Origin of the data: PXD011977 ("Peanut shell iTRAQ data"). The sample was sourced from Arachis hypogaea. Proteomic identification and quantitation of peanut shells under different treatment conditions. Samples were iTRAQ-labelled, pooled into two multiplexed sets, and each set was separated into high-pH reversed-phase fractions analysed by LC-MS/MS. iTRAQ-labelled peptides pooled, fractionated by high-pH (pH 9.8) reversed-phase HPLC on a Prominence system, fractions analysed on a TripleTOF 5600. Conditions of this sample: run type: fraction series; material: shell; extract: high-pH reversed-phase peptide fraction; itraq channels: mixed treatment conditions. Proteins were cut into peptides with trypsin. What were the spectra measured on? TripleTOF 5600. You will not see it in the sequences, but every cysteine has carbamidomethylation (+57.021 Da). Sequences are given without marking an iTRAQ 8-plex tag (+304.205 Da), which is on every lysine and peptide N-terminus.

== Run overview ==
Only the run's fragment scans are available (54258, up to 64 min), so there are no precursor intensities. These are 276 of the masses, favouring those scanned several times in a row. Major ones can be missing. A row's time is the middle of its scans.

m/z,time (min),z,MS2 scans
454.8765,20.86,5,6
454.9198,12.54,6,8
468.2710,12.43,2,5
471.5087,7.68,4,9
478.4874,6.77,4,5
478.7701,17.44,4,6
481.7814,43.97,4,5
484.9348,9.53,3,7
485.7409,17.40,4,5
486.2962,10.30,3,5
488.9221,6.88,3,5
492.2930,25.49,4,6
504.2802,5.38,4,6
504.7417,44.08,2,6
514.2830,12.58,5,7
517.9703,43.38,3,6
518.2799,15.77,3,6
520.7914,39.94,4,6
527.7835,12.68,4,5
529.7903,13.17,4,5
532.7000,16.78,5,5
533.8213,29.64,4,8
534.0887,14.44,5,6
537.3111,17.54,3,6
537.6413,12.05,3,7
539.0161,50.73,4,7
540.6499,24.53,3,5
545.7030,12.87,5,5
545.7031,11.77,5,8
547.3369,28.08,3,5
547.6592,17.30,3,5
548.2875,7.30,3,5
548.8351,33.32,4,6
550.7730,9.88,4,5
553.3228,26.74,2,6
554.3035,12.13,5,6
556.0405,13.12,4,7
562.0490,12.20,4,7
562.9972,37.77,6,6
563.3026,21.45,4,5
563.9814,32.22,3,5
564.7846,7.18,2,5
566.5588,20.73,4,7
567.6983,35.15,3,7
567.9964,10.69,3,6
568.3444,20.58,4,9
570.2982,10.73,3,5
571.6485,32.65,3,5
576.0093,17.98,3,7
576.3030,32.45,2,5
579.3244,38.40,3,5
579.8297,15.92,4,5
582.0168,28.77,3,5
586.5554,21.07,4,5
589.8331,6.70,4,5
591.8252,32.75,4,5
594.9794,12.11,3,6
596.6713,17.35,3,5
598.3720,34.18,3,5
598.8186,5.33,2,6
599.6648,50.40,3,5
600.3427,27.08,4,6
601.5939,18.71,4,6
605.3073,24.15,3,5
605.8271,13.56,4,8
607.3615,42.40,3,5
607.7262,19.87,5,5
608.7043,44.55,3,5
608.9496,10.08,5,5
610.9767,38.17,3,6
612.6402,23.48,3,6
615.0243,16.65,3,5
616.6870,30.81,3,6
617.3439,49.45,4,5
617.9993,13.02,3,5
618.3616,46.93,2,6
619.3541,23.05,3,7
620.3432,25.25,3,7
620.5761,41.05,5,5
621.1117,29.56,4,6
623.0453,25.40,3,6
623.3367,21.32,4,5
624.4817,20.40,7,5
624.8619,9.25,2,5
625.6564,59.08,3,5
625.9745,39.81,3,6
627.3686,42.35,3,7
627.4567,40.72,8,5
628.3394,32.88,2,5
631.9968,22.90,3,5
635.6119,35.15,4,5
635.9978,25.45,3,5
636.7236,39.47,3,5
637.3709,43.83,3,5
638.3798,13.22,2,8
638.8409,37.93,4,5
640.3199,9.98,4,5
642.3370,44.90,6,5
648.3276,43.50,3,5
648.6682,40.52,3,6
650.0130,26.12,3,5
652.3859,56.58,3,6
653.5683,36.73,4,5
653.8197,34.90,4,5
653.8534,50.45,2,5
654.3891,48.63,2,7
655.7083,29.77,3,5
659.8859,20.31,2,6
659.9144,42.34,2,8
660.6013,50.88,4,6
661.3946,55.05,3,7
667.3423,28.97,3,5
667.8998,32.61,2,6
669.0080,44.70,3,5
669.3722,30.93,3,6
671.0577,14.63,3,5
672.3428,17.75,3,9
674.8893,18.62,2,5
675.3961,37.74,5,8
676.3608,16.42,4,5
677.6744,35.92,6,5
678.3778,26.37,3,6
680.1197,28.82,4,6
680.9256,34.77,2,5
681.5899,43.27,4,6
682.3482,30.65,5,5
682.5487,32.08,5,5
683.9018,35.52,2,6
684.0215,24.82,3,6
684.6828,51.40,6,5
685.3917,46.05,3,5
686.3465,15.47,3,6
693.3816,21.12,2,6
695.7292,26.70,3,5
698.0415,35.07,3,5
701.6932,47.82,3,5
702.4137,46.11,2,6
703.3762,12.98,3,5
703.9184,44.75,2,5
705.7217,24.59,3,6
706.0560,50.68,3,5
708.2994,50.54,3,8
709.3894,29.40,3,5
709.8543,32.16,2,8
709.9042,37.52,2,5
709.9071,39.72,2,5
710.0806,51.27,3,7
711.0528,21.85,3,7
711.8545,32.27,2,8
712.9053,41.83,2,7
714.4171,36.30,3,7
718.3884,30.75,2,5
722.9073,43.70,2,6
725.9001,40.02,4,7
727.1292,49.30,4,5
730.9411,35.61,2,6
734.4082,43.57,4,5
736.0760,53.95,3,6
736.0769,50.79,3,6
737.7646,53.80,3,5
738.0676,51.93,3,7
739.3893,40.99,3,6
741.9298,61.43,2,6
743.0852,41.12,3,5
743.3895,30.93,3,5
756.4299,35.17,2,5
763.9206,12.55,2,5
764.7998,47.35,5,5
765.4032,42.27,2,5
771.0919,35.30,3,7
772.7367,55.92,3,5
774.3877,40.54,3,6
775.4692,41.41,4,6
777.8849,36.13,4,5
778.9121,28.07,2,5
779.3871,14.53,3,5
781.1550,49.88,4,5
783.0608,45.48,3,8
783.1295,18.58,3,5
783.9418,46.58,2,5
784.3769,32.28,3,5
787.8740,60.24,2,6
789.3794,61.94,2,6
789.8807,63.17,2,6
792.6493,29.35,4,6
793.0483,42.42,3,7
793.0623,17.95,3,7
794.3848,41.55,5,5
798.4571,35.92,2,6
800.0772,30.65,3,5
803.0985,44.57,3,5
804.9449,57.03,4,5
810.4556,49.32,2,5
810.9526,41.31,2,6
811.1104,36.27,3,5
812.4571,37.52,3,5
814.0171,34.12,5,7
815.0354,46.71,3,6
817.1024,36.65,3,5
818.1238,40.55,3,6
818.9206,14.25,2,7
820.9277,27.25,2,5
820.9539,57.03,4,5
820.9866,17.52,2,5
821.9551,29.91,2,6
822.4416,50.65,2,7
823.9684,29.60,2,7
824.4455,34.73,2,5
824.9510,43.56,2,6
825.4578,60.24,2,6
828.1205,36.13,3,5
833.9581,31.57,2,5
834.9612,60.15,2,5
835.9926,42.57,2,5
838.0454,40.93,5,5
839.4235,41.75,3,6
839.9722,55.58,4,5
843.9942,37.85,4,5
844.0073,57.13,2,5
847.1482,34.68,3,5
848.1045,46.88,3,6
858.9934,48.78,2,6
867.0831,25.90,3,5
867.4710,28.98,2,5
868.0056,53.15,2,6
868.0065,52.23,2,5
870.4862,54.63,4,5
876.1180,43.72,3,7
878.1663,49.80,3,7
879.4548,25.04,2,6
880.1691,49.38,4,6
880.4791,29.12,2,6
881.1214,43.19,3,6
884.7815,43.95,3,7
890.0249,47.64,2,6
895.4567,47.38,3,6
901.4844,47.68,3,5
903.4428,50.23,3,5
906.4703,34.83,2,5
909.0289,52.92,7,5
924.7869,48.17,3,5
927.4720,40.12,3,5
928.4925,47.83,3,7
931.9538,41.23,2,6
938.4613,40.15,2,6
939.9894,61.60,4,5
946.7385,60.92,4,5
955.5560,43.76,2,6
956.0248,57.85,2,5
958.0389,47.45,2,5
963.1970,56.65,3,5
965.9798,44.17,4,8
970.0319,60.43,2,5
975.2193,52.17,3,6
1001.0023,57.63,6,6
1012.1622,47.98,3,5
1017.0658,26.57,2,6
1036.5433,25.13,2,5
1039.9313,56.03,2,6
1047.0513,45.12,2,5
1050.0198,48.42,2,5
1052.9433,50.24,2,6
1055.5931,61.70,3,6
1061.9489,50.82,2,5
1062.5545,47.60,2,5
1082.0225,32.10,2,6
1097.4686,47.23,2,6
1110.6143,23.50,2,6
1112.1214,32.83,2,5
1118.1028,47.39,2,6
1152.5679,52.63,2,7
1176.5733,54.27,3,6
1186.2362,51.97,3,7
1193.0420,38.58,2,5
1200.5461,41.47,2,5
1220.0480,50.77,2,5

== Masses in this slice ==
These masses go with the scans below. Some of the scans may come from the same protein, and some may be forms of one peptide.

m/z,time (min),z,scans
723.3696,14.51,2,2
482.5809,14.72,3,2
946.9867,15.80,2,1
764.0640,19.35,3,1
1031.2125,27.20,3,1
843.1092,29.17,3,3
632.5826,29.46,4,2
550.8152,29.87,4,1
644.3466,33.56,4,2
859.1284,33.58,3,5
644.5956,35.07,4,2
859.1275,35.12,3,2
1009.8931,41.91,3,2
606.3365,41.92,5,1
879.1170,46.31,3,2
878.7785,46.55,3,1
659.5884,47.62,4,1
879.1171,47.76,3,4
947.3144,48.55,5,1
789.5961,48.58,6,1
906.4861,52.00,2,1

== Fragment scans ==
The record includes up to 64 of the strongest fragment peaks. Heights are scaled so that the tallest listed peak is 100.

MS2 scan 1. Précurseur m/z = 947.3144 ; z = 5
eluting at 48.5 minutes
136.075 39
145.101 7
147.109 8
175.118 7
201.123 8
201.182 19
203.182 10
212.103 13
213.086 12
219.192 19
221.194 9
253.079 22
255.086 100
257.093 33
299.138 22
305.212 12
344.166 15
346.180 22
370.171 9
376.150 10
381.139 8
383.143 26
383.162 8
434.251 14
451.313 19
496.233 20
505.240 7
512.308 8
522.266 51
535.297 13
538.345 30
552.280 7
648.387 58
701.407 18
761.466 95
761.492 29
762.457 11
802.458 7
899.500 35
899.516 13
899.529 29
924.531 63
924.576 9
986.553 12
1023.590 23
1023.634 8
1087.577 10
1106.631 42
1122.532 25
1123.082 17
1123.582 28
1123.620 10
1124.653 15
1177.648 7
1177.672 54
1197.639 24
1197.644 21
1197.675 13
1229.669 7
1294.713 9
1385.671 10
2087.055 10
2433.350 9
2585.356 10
Annotated peaks: 451.313 [y1 +K], 538.345 [y2 +S], 701.407 [y3 +Y], 802.458 [y4 +T], 899.516 [y5 +P], 986.553 [y6 +S], 1197.644 [y8 +PN], 434.251 [b1 +E], 535.297 [b2 +T], 648.387 [b3 +L], 761.466 [b4 +I], 924.531 [b5 +Y], 1023.590 [b6 +V], 1124.653 [b7 +T], 2433.350 [b17], 1106.631 [b7-H2O], 1177.672 [b8-H2O], 201.123 [internal VT], 212.103 [internal PN], 213.086 [internal PD], 376.150 [internal PDY], 136.075 [imm. Y], 305.212 [whole tag]
Possible identities:
#1 ETLIYVTAVYTGTGVQKPDYLATVDIDPNSPTYSK (0.90)
Source protein: Methanethiol oxidase (Ahy_B04g069106, A0A444ZBQ0)

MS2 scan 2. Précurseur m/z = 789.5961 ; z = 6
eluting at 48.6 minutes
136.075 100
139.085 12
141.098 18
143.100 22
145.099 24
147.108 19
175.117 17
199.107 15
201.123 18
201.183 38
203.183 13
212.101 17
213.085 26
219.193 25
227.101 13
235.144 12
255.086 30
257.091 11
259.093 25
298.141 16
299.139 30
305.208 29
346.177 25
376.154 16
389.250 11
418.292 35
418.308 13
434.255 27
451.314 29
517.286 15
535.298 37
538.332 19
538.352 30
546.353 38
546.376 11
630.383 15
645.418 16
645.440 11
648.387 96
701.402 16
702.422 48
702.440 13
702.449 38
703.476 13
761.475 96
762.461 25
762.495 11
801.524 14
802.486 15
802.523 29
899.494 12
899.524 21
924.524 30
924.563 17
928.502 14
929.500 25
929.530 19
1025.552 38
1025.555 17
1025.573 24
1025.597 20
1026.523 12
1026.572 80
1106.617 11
The same neutral mass as scan 1, in a different charge state and at about the same time. The peaks in common include that scan's b2, b3, b4, b5, y1, y2, y3 and y5.
Annotated peaks: 451.314 [y1 +K], 538.352 [y2 +S], 701.402 [y3 +Y], 899.524 [y5 +PT], 434.255 [b1 +E], 535.298 [b2 +T], 648.387 [b3 +L], 761.475 [b4 +I], 924.524 [b5 +Y], 517.286 [b2-H2O], 630.383 [b3-H2O], 136.075 [imm. Y]
Possible identities:
#1 ETLIYVTAVYTGTGVQKPDYLATVDIDPNSPTYSK (0.90)
Source protein: Methanethiol oxidase (Ahy_B04g069106, A0A444ZBQ0)

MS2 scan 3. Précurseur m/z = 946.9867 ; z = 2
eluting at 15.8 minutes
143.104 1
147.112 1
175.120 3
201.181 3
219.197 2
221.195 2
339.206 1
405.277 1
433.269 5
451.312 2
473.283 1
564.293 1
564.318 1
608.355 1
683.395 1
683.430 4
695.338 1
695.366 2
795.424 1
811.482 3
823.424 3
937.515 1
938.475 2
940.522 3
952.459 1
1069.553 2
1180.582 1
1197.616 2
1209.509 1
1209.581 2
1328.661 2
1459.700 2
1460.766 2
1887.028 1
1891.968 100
Annotated peaks: 175.120 [y1 +R], 473.283 [y4 +QVA], 683.430 [y6 +PL], 811.482 [y7 +Q], 940.522 [y8 +E], 1069.553 [y9 +E], 1197.616 [y10 +Q], 1328.661 [y11 +M], 1459.700 [y12 +M], 433.269 [b1 +Q], 564.318 [b2 +M], 695.366 [b3 +M], 823.424 [b4 +Q], 952.459 [b5 +E], 1180.582 [y10-NH3], 405.277 [a1], 1891.968 [prec], 339.206 [internal QPL]
Possible identities:
#1 QMMQEEQPLQVAR as its M+1 isotope (0.99)
Source protein: AAA+ ATPase domain-containing protein (Ahy_B02g057759, A0A445ACR5)

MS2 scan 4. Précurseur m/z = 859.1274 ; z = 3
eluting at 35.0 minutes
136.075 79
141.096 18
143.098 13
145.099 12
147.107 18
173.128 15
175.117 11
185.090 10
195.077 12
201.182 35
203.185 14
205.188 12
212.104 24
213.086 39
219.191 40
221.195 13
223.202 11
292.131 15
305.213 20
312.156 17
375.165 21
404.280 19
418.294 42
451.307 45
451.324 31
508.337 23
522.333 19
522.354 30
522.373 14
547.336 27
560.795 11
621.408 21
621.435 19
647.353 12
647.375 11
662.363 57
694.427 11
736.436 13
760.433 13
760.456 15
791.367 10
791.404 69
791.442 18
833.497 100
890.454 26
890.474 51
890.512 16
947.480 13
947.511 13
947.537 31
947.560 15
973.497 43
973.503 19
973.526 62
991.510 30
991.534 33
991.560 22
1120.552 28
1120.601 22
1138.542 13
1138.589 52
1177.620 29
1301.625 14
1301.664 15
Annotated peaks: 451.324 [y1 +K], 508.337 [y2 +G], 694.427 [y4 +SV], 404.280 [b1 +V], 647.375 [b3 +NE], 760.456 [b4 +I], 1120.601 [b8], 1177.620 [b9 +G], 791.442 [y5-H2O], 136.075 [imm. Y], 305.213 [whole tag]
Possible identities:
#1 VNEITSGN(deam)GVEVVYDSVGK (0.50)
Source protein: Probable quinone oxidoreductase (Ahy_A08g040710, A0A445C042), if the peptide is right

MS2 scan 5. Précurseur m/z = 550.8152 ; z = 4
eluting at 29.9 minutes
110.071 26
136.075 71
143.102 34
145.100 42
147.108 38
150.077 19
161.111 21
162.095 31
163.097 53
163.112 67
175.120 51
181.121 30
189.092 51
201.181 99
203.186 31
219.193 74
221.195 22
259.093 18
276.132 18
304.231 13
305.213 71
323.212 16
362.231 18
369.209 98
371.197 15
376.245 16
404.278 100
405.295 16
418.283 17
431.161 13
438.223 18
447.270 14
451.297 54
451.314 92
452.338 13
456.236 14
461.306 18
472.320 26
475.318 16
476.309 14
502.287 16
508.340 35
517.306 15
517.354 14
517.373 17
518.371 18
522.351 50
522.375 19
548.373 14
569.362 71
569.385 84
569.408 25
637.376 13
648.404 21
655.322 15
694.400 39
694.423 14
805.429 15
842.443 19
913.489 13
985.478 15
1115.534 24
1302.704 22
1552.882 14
Annotated peaks: 175.120 [y1 +R], 472.320 [y4 +ALL], 569.385 [y5 +P], 842.443 [y15²⁺], 404.278 [b1 +V], 517.373 [b2 +L], 648.404 [b3 +M], 1302.704 [b9], 305.213 [whole tag]
Possible identities:
#1 VLMATNRPDTLDPALLR (0.70)
Source protein: AAA+ ATPase domain-containing protein (Ahy_B02g057759, A0A445ACR5), if the peptide is right

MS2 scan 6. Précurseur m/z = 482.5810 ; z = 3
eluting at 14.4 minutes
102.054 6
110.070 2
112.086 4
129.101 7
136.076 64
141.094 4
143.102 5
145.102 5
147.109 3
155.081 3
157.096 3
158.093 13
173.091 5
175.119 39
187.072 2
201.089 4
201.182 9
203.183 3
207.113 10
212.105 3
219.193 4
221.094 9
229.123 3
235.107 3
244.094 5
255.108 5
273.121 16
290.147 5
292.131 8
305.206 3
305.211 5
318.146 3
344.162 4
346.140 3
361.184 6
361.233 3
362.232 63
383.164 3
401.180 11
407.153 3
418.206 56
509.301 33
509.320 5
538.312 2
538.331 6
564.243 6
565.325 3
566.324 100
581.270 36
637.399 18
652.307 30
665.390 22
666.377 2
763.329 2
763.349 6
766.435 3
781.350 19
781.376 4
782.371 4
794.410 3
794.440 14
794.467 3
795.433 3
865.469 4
Annotated peaks: 175.119 [y1 +R], 290.147 [y2 +D], 361.184 [y3 +A], 418.206 [y4 +G], 581.270 [y5 +Y], 652.307 [y6 +A], 781.350 [y7 +E], 362.232 [b1 +G], 509.301 [b2 +F], 566.324 [b3 +G], 665.390 [b4 +V], 794.440 [b5 +E], 865.469 [b6 +A], 158.093 [y1-NH3], 273.121 [y2-NH3], 344.162 [y3-NH3], 401.180 [y4-NH3], 201.089 [y4-NH3²⁺], 564.243 [y5-NH3], 318.146 [y6-NH3²⁺], 763.329 [y7-H2O], 538.331 [a3], 637.399 [a4], 129.101 [internal GV-CO], 157.096 [internal GV], 187.072 [internal AD], 207.113 [internal AY-CO], 221.094 [internal YG], 235.107 [internal AY], 244.094 [internal GAD], 292.131 [internal AYG], 102.054 [imm. E], 112.086 [imm. R-NH3], 136.076 [imm. Y], 305.211 [whole tag]
Possible identities:
#1 GFGVEAYGADR (0.99)
Source protein: Pyruvate dehydrogenase E1 component subunit alpha (Ahy_A03g011010, A0A444ZV61)

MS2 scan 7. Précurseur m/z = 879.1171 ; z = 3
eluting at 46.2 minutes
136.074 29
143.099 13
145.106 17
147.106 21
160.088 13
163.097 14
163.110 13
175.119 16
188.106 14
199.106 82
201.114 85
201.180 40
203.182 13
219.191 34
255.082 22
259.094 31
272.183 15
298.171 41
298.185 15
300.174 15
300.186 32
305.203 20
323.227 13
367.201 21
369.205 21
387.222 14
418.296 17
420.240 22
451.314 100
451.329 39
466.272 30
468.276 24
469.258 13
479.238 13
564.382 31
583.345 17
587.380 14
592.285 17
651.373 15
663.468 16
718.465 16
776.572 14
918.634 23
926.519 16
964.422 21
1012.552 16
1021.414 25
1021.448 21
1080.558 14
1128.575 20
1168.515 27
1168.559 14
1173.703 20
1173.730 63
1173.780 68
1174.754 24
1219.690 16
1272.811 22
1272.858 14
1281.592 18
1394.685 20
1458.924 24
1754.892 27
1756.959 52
Annotated peaks: 451.314 [y1 +K], 926.519 [y5], 1128.575 [y7 +DS], 420.240 [b1 +D], 592.285 [b3 +GN(deam)], 964.422 [b7], 1021.448 [b8 +G], 1168.515 [b9 +F], 1281.592 [b10 +L], 1394.685 [b11 +L]
Possible identities:
#1 DGN(deam)AEGN(deam)GFLLLDSDFNVK (0.95)
Source protein: Methanethiol oxidase (Ahy_B04g069106, A0A444ZBQ0)

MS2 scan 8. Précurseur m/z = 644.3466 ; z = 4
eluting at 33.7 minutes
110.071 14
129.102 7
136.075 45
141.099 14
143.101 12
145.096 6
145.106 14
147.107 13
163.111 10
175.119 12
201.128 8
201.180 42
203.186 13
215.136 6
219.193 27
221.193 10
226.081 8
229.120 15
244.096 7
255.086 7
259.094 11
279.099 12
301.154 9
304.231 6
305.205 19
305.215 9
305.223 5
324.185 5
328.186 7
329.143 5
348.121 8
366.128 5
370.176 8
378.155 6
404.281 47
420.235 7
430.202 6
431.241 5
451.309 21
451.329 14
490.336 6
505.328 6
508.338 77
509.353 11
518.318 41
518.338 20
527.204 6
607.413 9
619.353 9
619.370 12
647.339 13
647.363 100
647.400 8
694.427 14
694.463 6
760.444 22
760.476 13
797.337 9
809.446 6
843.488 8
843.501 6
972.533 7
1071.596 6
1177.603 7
Annotated peaks: 451.309 [y1 +K], 508.338 [y2 +G], 607.413 [y3 +V], 694.427 [y4 +S], 972.533 [y6 +YD], 1071.596 [y7 +V], 404.281 [b1 +V], 518.318 [b2 +N], 647.363 [b3 +E], 760.444 [b4 +I], 843.488 [b5-H2O], 490.336 [a2], 619.370 [a3], 215.136 [internal IT], 328.186 [internal VEV], 366.128 [internal YDS], 136.075 [imm. Y]
Possible identities:
#1 VNEITSGNGVEVVYDSVGK (0.99)
Source protein: Probable quinone oxidoreductase (Ahy_A08g040710, A0A445C042)

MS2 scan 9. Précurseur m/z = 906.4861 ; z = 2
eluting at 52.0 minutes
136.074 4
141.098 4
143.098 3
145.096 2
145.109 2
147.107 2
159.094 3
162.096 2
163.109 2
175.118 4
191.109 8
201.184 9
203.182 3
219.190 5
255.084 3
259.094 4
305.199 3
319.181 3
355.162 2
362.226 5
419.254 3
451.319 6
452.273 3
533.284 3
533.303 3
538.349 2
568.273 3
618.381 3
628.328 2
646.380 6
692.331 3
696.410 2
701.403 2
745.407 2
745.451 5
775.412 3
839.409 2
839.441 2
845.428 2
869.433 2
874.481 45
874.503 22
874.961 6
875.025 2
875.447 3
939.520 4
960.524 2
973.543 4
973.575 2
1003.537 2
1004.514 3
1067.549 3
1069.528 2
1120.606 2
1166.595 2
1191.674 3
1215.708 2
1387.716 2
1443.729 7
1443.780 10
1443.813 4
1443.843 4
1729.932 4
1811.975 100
Annotated peaks: 175.118 [y1 +R], 692.331 [y6], 839.409 [y7 +F], 1166.595 [y10 +VEV], 419.254 [b2 +GG], 533.303 [b3 +N], 646.380 [b4 +L], 745.451 [b5 +V], 874.503 [b6 +E], 973.575 [b7 +V], 1191.674 [b9 +FA], 775.412 [y7-CH4SO], 874.481 [y8-CH4SO], 1811.975 [prec]
Possible identities:
#1 GGNLVEVFAELM(ox)GR (0.90)
Source protein: Pyruvate dehydrogenase E1 component subunit alpha (Ahy_A03g011010, A0A444ZV61)

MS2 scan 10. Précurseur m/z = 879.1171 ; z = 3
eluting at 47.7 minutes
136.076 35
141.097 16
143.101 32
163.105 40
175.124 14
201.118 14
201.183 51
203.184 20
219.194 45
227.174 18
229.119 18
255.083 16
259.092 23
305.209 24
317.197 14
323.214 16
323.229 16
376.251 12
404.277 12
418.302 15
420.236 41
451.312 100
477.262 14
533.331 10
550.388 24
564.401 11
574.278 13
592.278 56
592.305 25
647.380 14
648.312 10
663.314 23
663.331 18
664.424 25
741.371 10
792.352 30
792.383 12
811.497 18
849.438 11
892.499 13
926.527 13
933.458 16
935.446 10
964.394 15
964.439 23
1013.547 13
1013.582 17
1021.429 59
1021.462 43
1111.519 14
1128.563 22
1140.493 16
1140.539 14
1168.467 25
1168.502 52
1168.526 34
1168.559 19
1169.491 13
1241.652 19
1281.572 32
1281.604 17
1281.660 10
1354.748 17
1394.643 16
The same precursor as scan 7, but 2 min later. Shared peaks include that scan's b1, b3, b8, b9, b10, y1, y5 and y7.
Annotated peaks: 451.312 [y1 +K], 550.388 [y2 +V], 664.424 [y3 +N], 811.497 [y4 +F], 926.527 [y5 +D], 1013.547 [y6 +S], 1128.563 [y7 +D], 1241.652 [y8 +L], 1354.748 [y9 +L], 420.236 [b1 +D], 477.262 [b2 +G], 592.278 [b3 +N(deam)], 663.331 [b4 +A], 792.352 [b5 +E], 964.394 [b7 +GN(deam)], 1021.429 [b8 +G], 1168.502 [b9 +F], 1281.604 [b10 +L], 1394.643 [b11 +L], 574.278 [b3-H2O], 305.209 [whole tag]
Possible identities:
#1 DGN(deam)AEGN(deam)GFLLLDSDFNVK (0.99)
Source protein: Methanethiol oxidase (Ahy_B04g069106, A0A444ZBQ0)

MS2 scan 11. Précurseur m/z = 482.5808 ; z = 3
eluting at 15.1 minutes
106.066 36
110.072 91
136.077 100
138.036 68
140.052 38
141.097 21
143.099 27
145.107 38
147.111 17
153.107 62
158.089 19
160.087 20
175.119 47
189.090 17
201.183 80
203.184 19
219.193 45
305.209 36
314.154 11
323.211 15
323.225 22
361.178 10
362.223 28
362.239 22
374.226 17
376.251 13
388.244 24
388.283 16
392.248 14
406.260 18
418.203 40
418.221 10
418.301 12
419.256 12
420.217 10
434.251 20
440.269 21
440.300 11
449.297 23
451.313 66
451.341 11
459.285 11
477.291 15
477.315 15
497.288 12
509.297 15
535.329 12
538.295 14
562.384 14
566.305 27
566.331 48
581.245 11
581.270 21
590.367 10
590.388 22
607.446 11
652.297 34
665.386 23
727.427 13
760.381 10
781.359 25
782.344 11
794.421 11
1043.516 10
Same precursor as scan 6. Shared peaks include scan 6's b4, b5, y1, y3, y4, y5, y6 and y7.
Annotated peaks: 175.119 [y1 +R], 361.178 [y3 +AD], 418.203 [y4 +G], 581.270 [y5 +Y], 652.297 [y6 +A], 781.359 [y7 +E], 362.239 [b1 +G], 509.297 [b2 +F], 566.331 [b3 +G], 665.386 [b4 +V], 794.421 [b5 +E], 136.077 [imm. Y], 305.209 [whole tag]
Possible identities:
#1 GFGVEAYGADR (0.99)
Source protein: Pyruvate dehydrogenase E1 component subunit alpha (Ahy_A03g011010, A0A444ZV61)

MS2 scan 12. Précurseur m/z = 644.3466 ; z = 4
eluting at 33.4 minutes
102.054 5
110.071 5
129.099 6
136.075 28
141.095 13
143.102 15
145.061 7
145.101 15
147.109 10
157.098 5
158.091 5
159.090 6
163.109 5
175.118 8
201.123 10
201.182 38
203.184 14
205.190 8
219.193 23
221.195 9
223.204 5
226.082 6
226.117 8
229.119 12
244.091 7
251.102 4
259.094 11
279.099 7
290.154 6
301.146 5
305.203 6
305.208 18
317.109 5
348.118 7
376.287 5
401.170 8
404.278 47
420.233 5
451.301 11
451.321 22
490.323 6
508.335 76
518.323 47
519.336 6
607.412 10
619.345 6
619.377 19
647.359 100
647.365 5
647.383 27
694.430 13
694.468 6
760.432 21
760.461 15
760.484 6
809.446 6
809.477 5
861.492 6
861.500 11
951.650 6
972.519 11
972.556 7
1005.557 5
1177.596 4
The same precursor as scan 8 and at about the same time. The peaks in common include scan 8's b2, b3, b4, y1, y2, y3, y4 and y6.
Annotated peaks: 451.321 [y1 +K], 508.335 [y2 +G], 607.412 [y3 +V], 694.430 [y4 +S], 809.477 [y5 +D], 972.519 [y6 +Y], 404.278 [b1 +V], 518.323 [b2 +N], 647.365 [b3 +E], 760.461 [b4 +I], 861.500 [b5 +T], 1005.557 [b7 +SG], 376.287 [a1], 490.323 [a2], 619.377 [a3], 102.054 [imm. E], 136.075 [imm. Y]
Possible identities:
#1 VNEITSGNGVEVVYDSVGK (0.99)
Source protein: Probable quinone oxidoreductase (Ahy_A08g040710, A0A445C042)

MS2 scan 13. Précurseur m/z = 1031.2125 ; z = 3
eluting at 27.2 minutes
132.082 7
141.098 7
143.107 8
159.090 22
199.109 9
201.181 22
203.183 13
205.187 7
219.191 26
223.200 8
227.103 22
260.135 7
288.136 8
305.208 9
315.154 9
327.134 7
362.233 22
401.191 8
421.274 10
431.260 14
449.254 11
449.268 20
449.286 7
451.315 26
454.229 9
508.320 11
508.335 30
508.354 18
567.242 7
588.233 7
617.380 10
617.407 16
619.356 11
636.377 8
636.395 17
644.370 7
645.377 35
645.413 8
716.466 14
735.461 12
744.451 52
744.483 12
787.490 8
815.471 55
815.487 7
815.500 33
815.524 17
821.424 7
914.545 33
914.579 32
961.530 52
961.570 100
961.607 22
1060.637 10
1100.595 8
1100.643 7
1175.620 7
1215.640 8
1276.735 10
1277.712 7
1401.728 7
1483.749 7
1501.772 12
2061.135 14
Annotated peaks: 451.315 [y1 +K], 508.335 [y2 +G], 636.395 [y3 +Q], 735.461 [y4 +V], 961.570 [y6 +PE], 1060.637 [y7 +V], 362.233 [b1 +G], 449.268 [b2 +S], 645.377 [b4 +PV], 744.451 [b5 +V], 815.487 [b6 +A], 914.545 [b7 +V], 1100.643 [b9 +GE], 1215.640 [b10 +D], 1501.772 [b13 +GQT], 431.260 [b2-H2O], 1483.749 [b13-H2O], 421.274 [a2], 787.490 [a6], 227.103 [internal PE], 454.229 [internal PEVQ], 159.090 [imm. W], 305.208 [whole tag]
Possible identities:
#1 GSPVVAVGEDGQTWQTDVPEVQGK (0.99)
Source protein: Methanethiol oxidase (Ahy_B04g069106, A0A444ZBQ0)

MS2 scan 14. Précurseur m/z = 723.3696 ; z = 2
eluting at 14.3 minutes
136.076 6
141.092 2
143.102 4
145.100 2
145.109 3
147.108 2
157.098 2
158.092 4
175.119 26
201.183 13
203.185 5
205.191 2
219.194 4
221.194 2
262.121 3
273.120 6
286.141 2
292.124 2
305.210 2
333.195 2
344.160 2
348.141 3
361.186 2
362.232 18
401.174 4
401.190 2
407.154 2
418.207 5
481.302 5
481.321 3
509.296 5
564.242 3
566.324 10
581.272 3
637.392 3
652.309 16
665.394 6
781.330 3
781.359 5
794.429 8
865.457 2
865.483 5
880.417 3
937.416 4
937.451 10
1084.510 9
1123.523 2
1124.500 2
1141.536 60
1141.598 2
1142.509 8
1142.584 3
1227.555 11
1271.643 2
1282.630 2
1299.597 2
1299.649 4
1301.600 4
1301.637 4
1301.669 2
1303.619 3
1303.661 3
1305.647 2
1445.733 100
The same neutral mass as scan 6, in a different charge state and at about the same time. Shared peaks include scan 6's b5, b6, y1, y3, y4, y5, y6 and y7.
Annotated peaks: 175.119 [y1 +R], 361.186 [y3 +AD], 418.207 [y4 +G], 581.272 [y5 +Y], 652.309 [y6 +A], 781.359 [y7 +E], 880.417 [y8 +V], 937.451 [y9 +G], 1084.510 [y10 +F], 362.232 [b1 +G], 509.296 [b2 +F], 566.324 [b3 +G], 665.394 [b4 +V], 794.429 [b5 +E], 865.483 [b6 +A], 1271.643 [b10], 158.092 [y1-NH3], 273.120 [y2-NH3], 344.160 [y3-NH3], 401.174 [y4-NH3], 564.242 [y5-NH3], 481.302 [a2], 1445.733 [prec], 286.141 [internal GVE], 136.076 [imm. Y]
Possible identities:
#1 GFGVEAYGADR (0.99)
Source protein: Pyruvate dehydrogenase E1 component subunit alpha (Ahy_A03g011010, A0A444ZV61)

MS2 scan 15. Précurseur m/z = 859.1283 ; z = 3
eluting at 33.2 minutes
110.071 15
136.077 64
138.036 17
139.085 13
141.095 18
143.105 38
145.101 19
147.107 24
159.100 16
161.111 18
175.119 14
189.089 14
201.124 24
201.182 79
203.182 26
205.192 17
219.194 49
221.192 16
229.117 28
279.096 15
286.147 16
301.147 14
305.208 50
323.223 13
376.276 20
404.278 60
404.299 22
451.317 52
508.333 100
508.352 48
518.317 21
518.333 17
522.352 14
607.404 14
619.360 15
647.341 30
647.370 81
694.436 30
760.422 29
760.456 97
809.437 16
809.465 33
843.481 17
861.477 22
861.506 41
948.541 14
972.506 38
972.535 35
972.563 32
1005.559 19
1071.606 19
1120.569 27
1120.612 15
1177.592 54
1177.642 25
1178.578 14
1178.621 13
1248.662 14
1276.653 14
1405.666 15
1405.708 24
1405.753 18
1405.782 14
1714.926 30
Relative to scan 8, this peptide measures about 1.01 Da heavier. Shared peaks include scan 8's b3, b4, y1, y2, y3, y4, y6 and y7.
Annotated peaks: 451.317 [y1 +K], 508.333 [y2 +G], 607.404 [y3 +V], 694.436 [y4 +S], 809.465 [y5 +D], 972.535 [y6 +Y], 1071.606 [y7 +V], 404.278 [b1 +V], 518.317 [b2 +N], 647.370 [b3 +E], 760.456 [b4 +I], 861.506 [b5 +T], 948.541 [b6 +S], 1005.559 [b7 +G], 1120.569 [b8 +N(deam)], 1177.592 [b9 +G], 1276.653 [b10 +V], 1405.708 [b11 +E], 843.481 [b5-H2O], 619.360 [a3], 1248.662 [a10], 201.124 [internal VE-CO], 229.117 [internal VE], 279.096 [internal YD], 136.077 [imm. Y]
Possible identities:
#1 VNEITSGN(deam)GVEVVYDSVGK (0.98)
Source protein: Probable quinone oxidoreductase (Ahy_A08g040710, A0A445C042)

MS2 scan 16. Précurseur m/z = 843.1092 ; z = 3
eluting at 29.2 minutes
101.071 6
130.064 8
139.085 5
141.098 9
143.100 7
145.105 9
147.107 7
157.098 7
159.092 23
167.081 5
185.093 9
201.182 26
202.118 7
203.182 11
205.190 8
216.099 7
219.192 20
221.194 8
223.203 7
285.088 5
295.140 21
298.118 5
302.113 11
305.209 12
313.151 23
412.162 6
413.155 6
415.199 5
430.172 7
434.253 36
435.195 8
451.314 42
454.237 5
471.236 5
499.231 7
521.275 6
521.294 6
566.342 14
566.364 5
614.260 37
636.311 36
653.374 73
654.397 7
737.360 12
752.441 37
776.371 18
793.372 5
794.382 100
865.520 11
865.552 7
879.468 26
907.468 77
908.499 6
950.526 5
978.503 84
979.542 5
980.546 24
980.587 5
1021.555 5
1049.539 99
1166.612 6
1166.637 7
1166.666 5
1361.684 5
Annotated peaks: 451.314 [y1 +K], 566.342 [y2 +D], 653.374 [y3 +S], 752.441 [y4 +V], 865.520 [y5 +L], 980.546 [y6 +D], 1166.637 [y7 +W], 434.253 [b1 +E], 521.294 [b2 +S], 636.311 [b3 +D], 737.360 [b4 +T], 794.382 [b5 +G], 907.468 [b6 +L], 978.503 [b7 +A], 1049.539 [b8 +A], 1361.684 [b11 +PSQ], 776.371 [b5-H2O], 879.468 [a6], 157.098 [internal PS-CO], 167.081 [internal PS-H2O], 185.093 [internal PS], 216.099 [internal SQ], 295.140 [internal PSQ-H2O], 302.113 [internal WD], 313.151 [internal PSQ], 415.199 [internal WDL], 430.172 [internal QWD], 499.231 [internal PSQW], 101.071 [imm. Q], 159.092 [imm. W], 305.209 [whole tag]
Possible identities:
#1 ESDTGLAAPSQWDLVSDK (0.99)
Source protein: AAA+ ATPase domain-containing protein (Ahy_B02g057759, A0A445ACR5)

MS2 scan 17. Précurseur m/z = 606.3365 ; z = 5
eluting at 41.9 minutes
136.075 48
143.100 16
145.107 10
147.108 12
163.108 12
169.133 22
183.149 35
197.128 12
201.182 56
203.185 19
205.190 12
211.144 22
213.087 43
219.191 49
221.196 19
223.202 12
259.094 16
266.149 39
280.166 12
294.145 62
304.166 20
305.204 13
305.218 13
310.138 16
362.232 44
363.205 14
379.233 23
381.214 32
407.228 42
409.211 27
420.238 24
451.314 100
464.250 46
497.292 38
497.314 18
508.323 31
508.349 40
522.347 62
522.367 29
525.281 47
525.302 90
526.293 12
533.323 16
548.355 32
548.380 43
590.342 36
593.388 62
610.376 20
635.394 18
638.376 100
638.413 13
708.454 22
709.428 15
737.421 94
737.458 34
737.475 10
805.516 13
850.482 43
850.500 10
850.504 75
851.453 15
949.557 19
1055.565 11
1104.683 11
Annotated peaks: 451.314 [y1 +K], 522.347 [y2 +A], 593.388 [y3 +A], 1104.683 [y8], 362.232 [b1 +G], 638.376 [b3 +YL], 1055.565 [b7], 610.376 [a3], 310.138 [internal PDP], 136.075 [imm. Y]
Possible identities:
#1 GYLVNFGQSSGTPDPVPLSTLAAK (0.90)
Source protein: Probable quinone oxidoreductase (Ahy_A08g040710, A0A445C042)

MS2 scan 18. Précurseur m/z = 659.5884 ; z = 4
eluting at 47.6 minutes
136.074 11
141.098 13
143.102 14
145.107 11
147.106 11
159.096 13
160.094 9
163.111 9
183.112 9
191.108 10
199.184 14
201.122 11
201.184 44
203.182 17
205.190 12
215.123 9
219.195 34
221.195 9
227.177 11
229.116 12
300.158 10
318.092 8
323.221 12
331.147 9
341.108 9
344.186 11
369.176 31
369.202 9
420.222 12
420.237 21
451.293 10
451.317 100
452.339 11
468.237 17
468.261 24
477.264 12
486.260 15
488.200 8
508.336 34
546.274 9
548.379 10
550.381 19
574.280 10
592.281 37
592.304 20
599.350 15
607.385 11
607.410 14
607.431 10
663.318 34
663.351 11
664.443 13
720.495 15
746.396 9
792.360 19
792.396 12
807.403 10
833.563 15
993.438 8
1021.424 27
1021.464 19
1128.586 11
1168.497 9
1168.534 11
Same neutral mass as scan 7, at another charge. The peaks in common include scan 7's b1, b3, b9, y1 and y7.
Annotated peaks: 451.317 [y1 +K], 550.381 [y2 +V], 1128.586 [y7], 420.237 [b1 +D], 477.264 [b2 +G], 592.281 [b3 +N(deam)], 663.318 [b4 +A], 792.360 [b5 +E], 1021.424 [b8 +GN(deam)G], 1168.497 [b9 +F], 574.280 [b3-H2O], 993.438 [a8], 318.092 [internal DSD]
Possible identities:
#1 DGN(deam)AEGN(deam)GFLLLDSDFNVK (0.98)
Source protein: Methanethiol oxidase (Ahy_B04g069106, A0A444ZBQ0)

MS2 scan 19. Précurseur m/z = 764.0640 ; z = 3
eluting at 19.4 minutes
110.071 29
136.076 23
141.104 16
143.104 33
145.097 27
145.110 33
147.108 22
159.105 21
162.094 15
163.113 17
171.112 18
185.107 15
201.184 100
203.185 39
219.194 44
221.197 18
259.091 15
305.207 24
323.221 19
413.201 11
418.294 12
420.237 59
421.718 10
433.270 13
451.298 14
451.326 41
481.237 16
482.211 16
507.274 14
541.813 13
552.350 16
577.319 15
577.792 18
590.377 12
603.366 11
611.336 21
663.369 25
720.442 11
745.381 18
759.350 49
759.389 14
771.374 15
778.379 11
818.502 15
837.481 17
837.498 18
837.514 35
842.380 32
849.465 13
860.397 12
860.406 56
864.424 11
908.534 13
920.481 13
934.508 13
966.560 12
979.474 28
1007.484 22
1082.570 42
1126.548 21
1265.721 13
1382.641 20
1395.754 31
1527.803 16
Annotated peaks: 451.326 [y1 +K], 837.498 [y5], 908.534 [y6 +A], 420.237 [b1 +D], 507.274 [b2 +S], 759.350 [b4 +HD], 860.406 [b5 +T], 1007.484 [b6 +F], 1382.641 [b9 +FLD], 1265.721 [y9-H2O], 842.380 [b5-H2O], 979.474 [a6], 110.071 [imm. H]
Possible identities:
#1 DSHDTFFLDAPSTTK (0.99)
Source protein: phenylalanine--tRNA ligase (Ahy_B03g068108, A0A445A8T5)

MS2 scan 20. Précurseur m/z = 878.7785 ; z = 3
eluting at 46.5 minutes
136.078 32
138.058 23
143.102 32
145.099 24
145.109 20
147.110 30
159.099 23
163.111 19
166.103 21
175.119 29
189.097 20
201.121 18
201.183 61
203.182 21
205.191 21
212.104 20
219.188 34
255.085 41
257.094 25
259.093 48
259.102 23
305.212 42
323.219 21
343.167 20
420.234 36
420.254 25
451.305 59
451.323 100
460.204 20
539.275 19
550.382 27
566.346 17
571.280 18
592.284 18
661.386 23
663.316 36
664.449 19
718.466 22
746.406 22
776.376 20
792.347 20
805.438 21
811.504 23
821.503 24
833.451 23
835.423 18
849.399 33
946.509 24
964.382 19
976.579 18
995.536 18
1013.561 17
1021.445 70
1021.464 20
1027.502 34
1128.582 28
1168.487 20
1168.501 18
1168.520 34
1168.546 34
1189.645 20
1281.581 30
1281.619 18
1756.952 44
Compared with scan 18, this peptide measures about 1.01 Da lighter. Shared peaks include that scan's b1, b3, b4, y1, y2 and y7.
Annotated peaks: 451.323 [y1 +K], 550.382 [y2 +V], 811.504 [y4 +FN], 1013.561 [y6 +SD], 1128.582 [y7 +D], 420.234 [b1 +D], 592.284 [b3 +GN(deam)], 663.316 [b4 +A], 849.399 [b6 +EG], 995.536 [y6-H2O], 305.212 [whole tag]
Possible identities:
#1 DGN(deam)AEGNGFLLLDSDFNVK (0.95)
Source protein: Methanethiol oxidase (Ahy_B04g069106, A0A444ZBQ0)

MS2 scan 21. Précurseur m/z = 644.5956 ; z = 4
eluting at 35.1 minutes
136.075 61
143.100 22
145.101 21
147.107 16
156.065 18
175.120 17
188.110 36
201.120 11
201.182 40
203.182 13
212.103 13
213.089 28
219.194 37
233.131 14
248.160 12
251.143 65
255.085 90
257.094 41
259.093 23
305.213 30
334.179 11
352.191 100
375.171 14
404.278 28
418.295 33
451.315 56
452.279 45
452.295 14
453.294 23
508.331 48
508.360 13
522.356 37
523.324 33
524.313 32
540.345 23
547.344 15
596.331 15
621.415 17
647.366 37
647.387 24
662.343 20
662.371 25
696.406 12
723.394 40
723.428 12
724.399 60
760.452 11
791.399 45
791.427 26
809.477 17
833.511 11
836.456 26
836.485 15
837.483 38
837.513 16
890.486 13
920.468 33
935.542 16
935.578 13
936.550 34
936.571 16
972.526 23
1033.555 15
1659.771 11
The same neutral mass as scan 15, at another charge, but 2 min later. Shared peaks include scan 15's b1, b3, b4, y1, y2, y5 and y6.
Annotated peaks: 451.315 [y1 +K], 508.331 [y2 +G], 809.477 [y5 +DSV], 972.526 [y6 +Y], 404.278 [b1 +V], 647.366 [b3 +NE], 760.452 [b4 +I], 136.075 [imm. Y], 305.213 [whole tag]
Possible identities:
#1 VNEITSGN(deam)GVEVVYDSVGK (0.70)
Source protein: Probable quinone oxidoreductase (Ahy_A08g040710, A0A445C042), if the peptide is right

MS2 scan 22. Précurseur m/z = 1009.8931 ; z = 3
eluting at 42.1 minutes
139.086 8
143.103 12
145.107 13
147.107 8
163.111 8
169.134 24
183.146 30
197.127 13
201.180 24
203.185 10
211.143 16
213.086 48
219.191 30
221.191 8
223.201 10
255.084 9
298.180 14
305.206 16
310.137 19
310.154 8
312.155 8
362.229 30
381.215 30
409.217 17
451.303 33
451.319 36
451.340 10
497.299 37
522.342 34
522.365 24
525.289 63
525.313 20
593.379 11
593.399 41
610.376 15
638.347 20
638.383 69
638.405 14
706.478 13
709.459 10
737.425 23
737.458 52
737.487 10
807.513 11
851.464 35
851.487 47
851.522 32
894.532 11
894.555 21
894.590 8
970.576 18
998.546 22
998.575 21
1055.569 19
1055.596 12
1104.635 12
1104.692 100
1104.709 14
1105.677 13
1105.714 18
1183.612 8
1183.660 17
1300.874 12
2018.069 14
The same neutral mass as scan 17, at another charge and at about the same time. The peaks in common include that scan's b1, b3, b7, y1, y3 and y8.
Annotated peaks: 451.319 [y1 +K], 522.365 [y2 +A], 593.399 [y3 +A], 706.478 [y4 +L], 807.513 [y5 +T], 894.555 [y6 +S], 1104.692 [y8 +PL], 362.229 [b1 +G], 525.289 [b2 +Y], 638.383 [b3 +L], 737.458 [b4 +V], 851.487 [b5 +N], 998.575 [b6 +F], 1055.569 [b7 +G], 1183.660 [b8 +Q], 593.379 [y9-H2O²⁺], 497.299 [a2], 610.376 [a3], 709.459 [a4], 169.134 [internal PV-CO], 197.127 [internal PV], 211.143 [internal PL], 213.086 [internal PD], 312.155 [internal DPV]
Possible identities:
#1 GYLVNFGQSSGTPDPVPLSTLAAK (0.99)
Source protein: Probable quinone oxidoreductase (Ahy_A08g040710, A0A445C042)

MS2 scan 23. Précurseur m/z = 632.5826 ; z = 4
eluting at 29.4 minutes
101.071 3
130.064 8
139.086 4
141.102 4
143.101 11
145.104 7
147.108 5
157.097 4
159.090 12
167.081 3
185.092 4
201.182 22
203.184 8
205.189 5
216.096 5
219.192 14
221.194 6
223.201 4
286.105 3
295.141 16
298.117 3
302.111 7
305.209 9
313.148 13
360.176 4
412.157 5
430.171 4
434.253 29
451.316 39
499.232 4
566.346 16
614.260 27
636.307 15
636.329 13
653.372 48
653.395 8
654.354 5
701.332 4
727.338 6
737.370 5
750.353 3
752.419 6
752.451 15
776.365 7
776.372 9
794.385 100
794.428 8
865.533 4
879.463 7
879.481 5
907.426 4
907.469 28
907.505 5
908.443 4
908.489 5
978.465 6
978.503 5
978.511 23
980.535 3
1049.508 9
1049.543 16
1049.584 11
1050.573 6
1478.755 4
The same neutral mass as scan 16, in a different charge state and at about the same time. The peaks in common include scan 16's b6, b7, b8, y1, y2, y3, y4 and y5.
Annotated peaks: 451.316 [y1 +K], 566.346 [y2 +D], 653.372 [y3 +S], 752.451 [y4 +V], 865.533 [y5 +L], 1478.755 [y10], 434.253 [b1 +E], 636.307 [b3 +SD], 737.370 [b4 +T], 794.385 [b5 +G], 907.469 [b6 +L], 978.503 [b7 +A], 1049.543 [b8 +A], 776.372 [b5-H2O], 157.097 [internal PS-CO], 167.081 [internal PS-H2O], 185.092 [internal PS], 295.141 [internal PSQ-H2O], 302.111 [internal WD], 313.148 [internal PSQ], 430.171 [internal QWD], 499.232 [internal PSQW], 614.260 [internal PSQWD], 727.338 [internal PSQWDL], 101.071 [imm. Q], 159.090 [imm. W]
Possible identities:
#1 ESDTGLAAPSQWDLVSDK (0.99)
Source protein: AAA+ ATPase domain-containing protein (Ahy_B02g057759, A0A445ACR5)

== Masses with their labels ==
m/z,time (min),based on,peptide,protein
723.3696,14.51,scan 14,GFGVEAYGADR,Pyruvate dehydrogenase E1 component subunit alpha (A0A444ZV61)
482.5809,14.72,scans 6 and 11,GFGVEAYGADR,Pyruvate dehydrogenase E1 component subunit alpha (A0A444ZV61)
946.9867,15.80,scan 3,QMMQEEQPLQVAR as its M+1 isotope,AAA+ ATPase domain-containing protein (A0A445ACR5)
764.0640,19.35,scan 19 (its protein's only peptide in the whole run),DSHDTFFLDAPSTTK,phenylalanine--tRNA ligase (A0A445A8T5) (rests on one peptide)
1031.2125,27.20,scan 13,GSPVVAVGEDGQTWQTDVPEVQGK,Methanethiol oxidase (A0A444ZBQ0)
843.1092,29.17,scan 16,ESDTGLAAPSQWDLVSDK,AAA+ ATPase domain-containing protein (A0A445ACR5)
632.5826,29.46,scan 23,ESDTGLAAPSQWDLVSDK,AAA+ ATPase domain-containing protein (A0A445ACR5)
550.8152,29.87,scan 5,VLMATNRPDTLDPALLR (uncertain),"AAA+ ATPase domain-containing protein (A0A445ACR5), if the peptide is right"
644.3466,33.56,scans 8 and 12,VNEITSGNGVEVVYDSVGK,Probable quinone oxidoreductase (A0A445C042)
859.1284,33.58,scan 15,VNEITSGN(deam)GVEVVYDSVGK,Probable quinone oxidoreductase (A0A445C042)
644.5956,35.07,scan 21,VNEITSGN(deam)GVEVVYDSVGK (uncertain),"Probable quinone oxidoreductase (A0A445C042), if the peptide is right"
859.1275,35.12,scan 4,VNEITSGN(deam)GVEVVYDSVGK (uncertain),"Probable quinone oxidoreductase (A0A445C042), if the peptide is right"
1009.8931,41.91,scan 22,GYLVNFGQSSGTPDPVPLSTLAAK,Probable quinone oxidoreductase (A0A445C042)
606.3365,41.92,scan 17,GYLVNFGQSSGTPDPVPLSTLAAK,Probable quinone oxidoreductase (A0A445C042)
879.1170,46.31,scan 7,DGN(deam)AEGN(deam)GFLLLDSDFNVK,Methanethiol oxidase (A0A444ZBQ0)
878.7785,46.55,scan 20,DGN(deam)AEGNGFLLLDSDFNVK,Methanethiol oxidase (A0A444ZBQ0)
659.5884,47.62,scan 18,DGN(deam)AEGN(deam)GFLLLDSDFNVK,Methanethiol oxidase (A0A444ZBQ0)
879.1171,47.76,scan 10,DGN(deam)AEGN(deam)GFLLLDSDFNVK,Methanethiol oxidase (A0A444ZBQ0)
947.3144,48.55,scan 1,ETLIYVTAVYTGTGVQKPDYLATVDIDPNSPTYSK,Methanethiol oxidase (A0A444ZBQ0)
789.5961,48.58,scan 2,ETLIYVTAVYTGTGVQKPDYLATVDIDPNSPTYSK,Methanethiol oxidase (A0A444ZBQ0)
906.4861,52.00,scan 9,GGNLVEVFAELM(ox)GR,Pyruvate dehydrogenase E1 component subunit alpha (A0A444ZV61)

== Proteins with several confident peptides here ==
- Scans 1, 2, 7, 10, 13, 18 and 20: 3 peptides of Methanethiol oxidase (Ahy_B04g069106, A0A444ZBQ0). These scans cover residues 30-64, 162-180 and 384-407 of its 498 residues.
- Scans 3, 16 and 23: 2 peptides of AAA+ ATPase domain-containing protein (Ahy_B02g057759, A0A445ACR5). These scans cover residues 100-130 of its 466 residues. Scan 5 may belong here too.
- Scans 6, 9, 11 and 14: 2 peptides of Pyruvate dehydrogenase E1 component subunit alpha (Ahy_A03g011010, A0A444ZV61). These scans cover residues 130-143 and 375-385 of its 393 residues.
- Scans 8, 12, 15, 17 and 22: 2 peptides of Probable quinone oxidoreductase (Ahy_A08g040710, A0A445C042). These scans cover residues 296-314 and 328-351 of its 419 residues. Scans 4 and 21 may belong here too.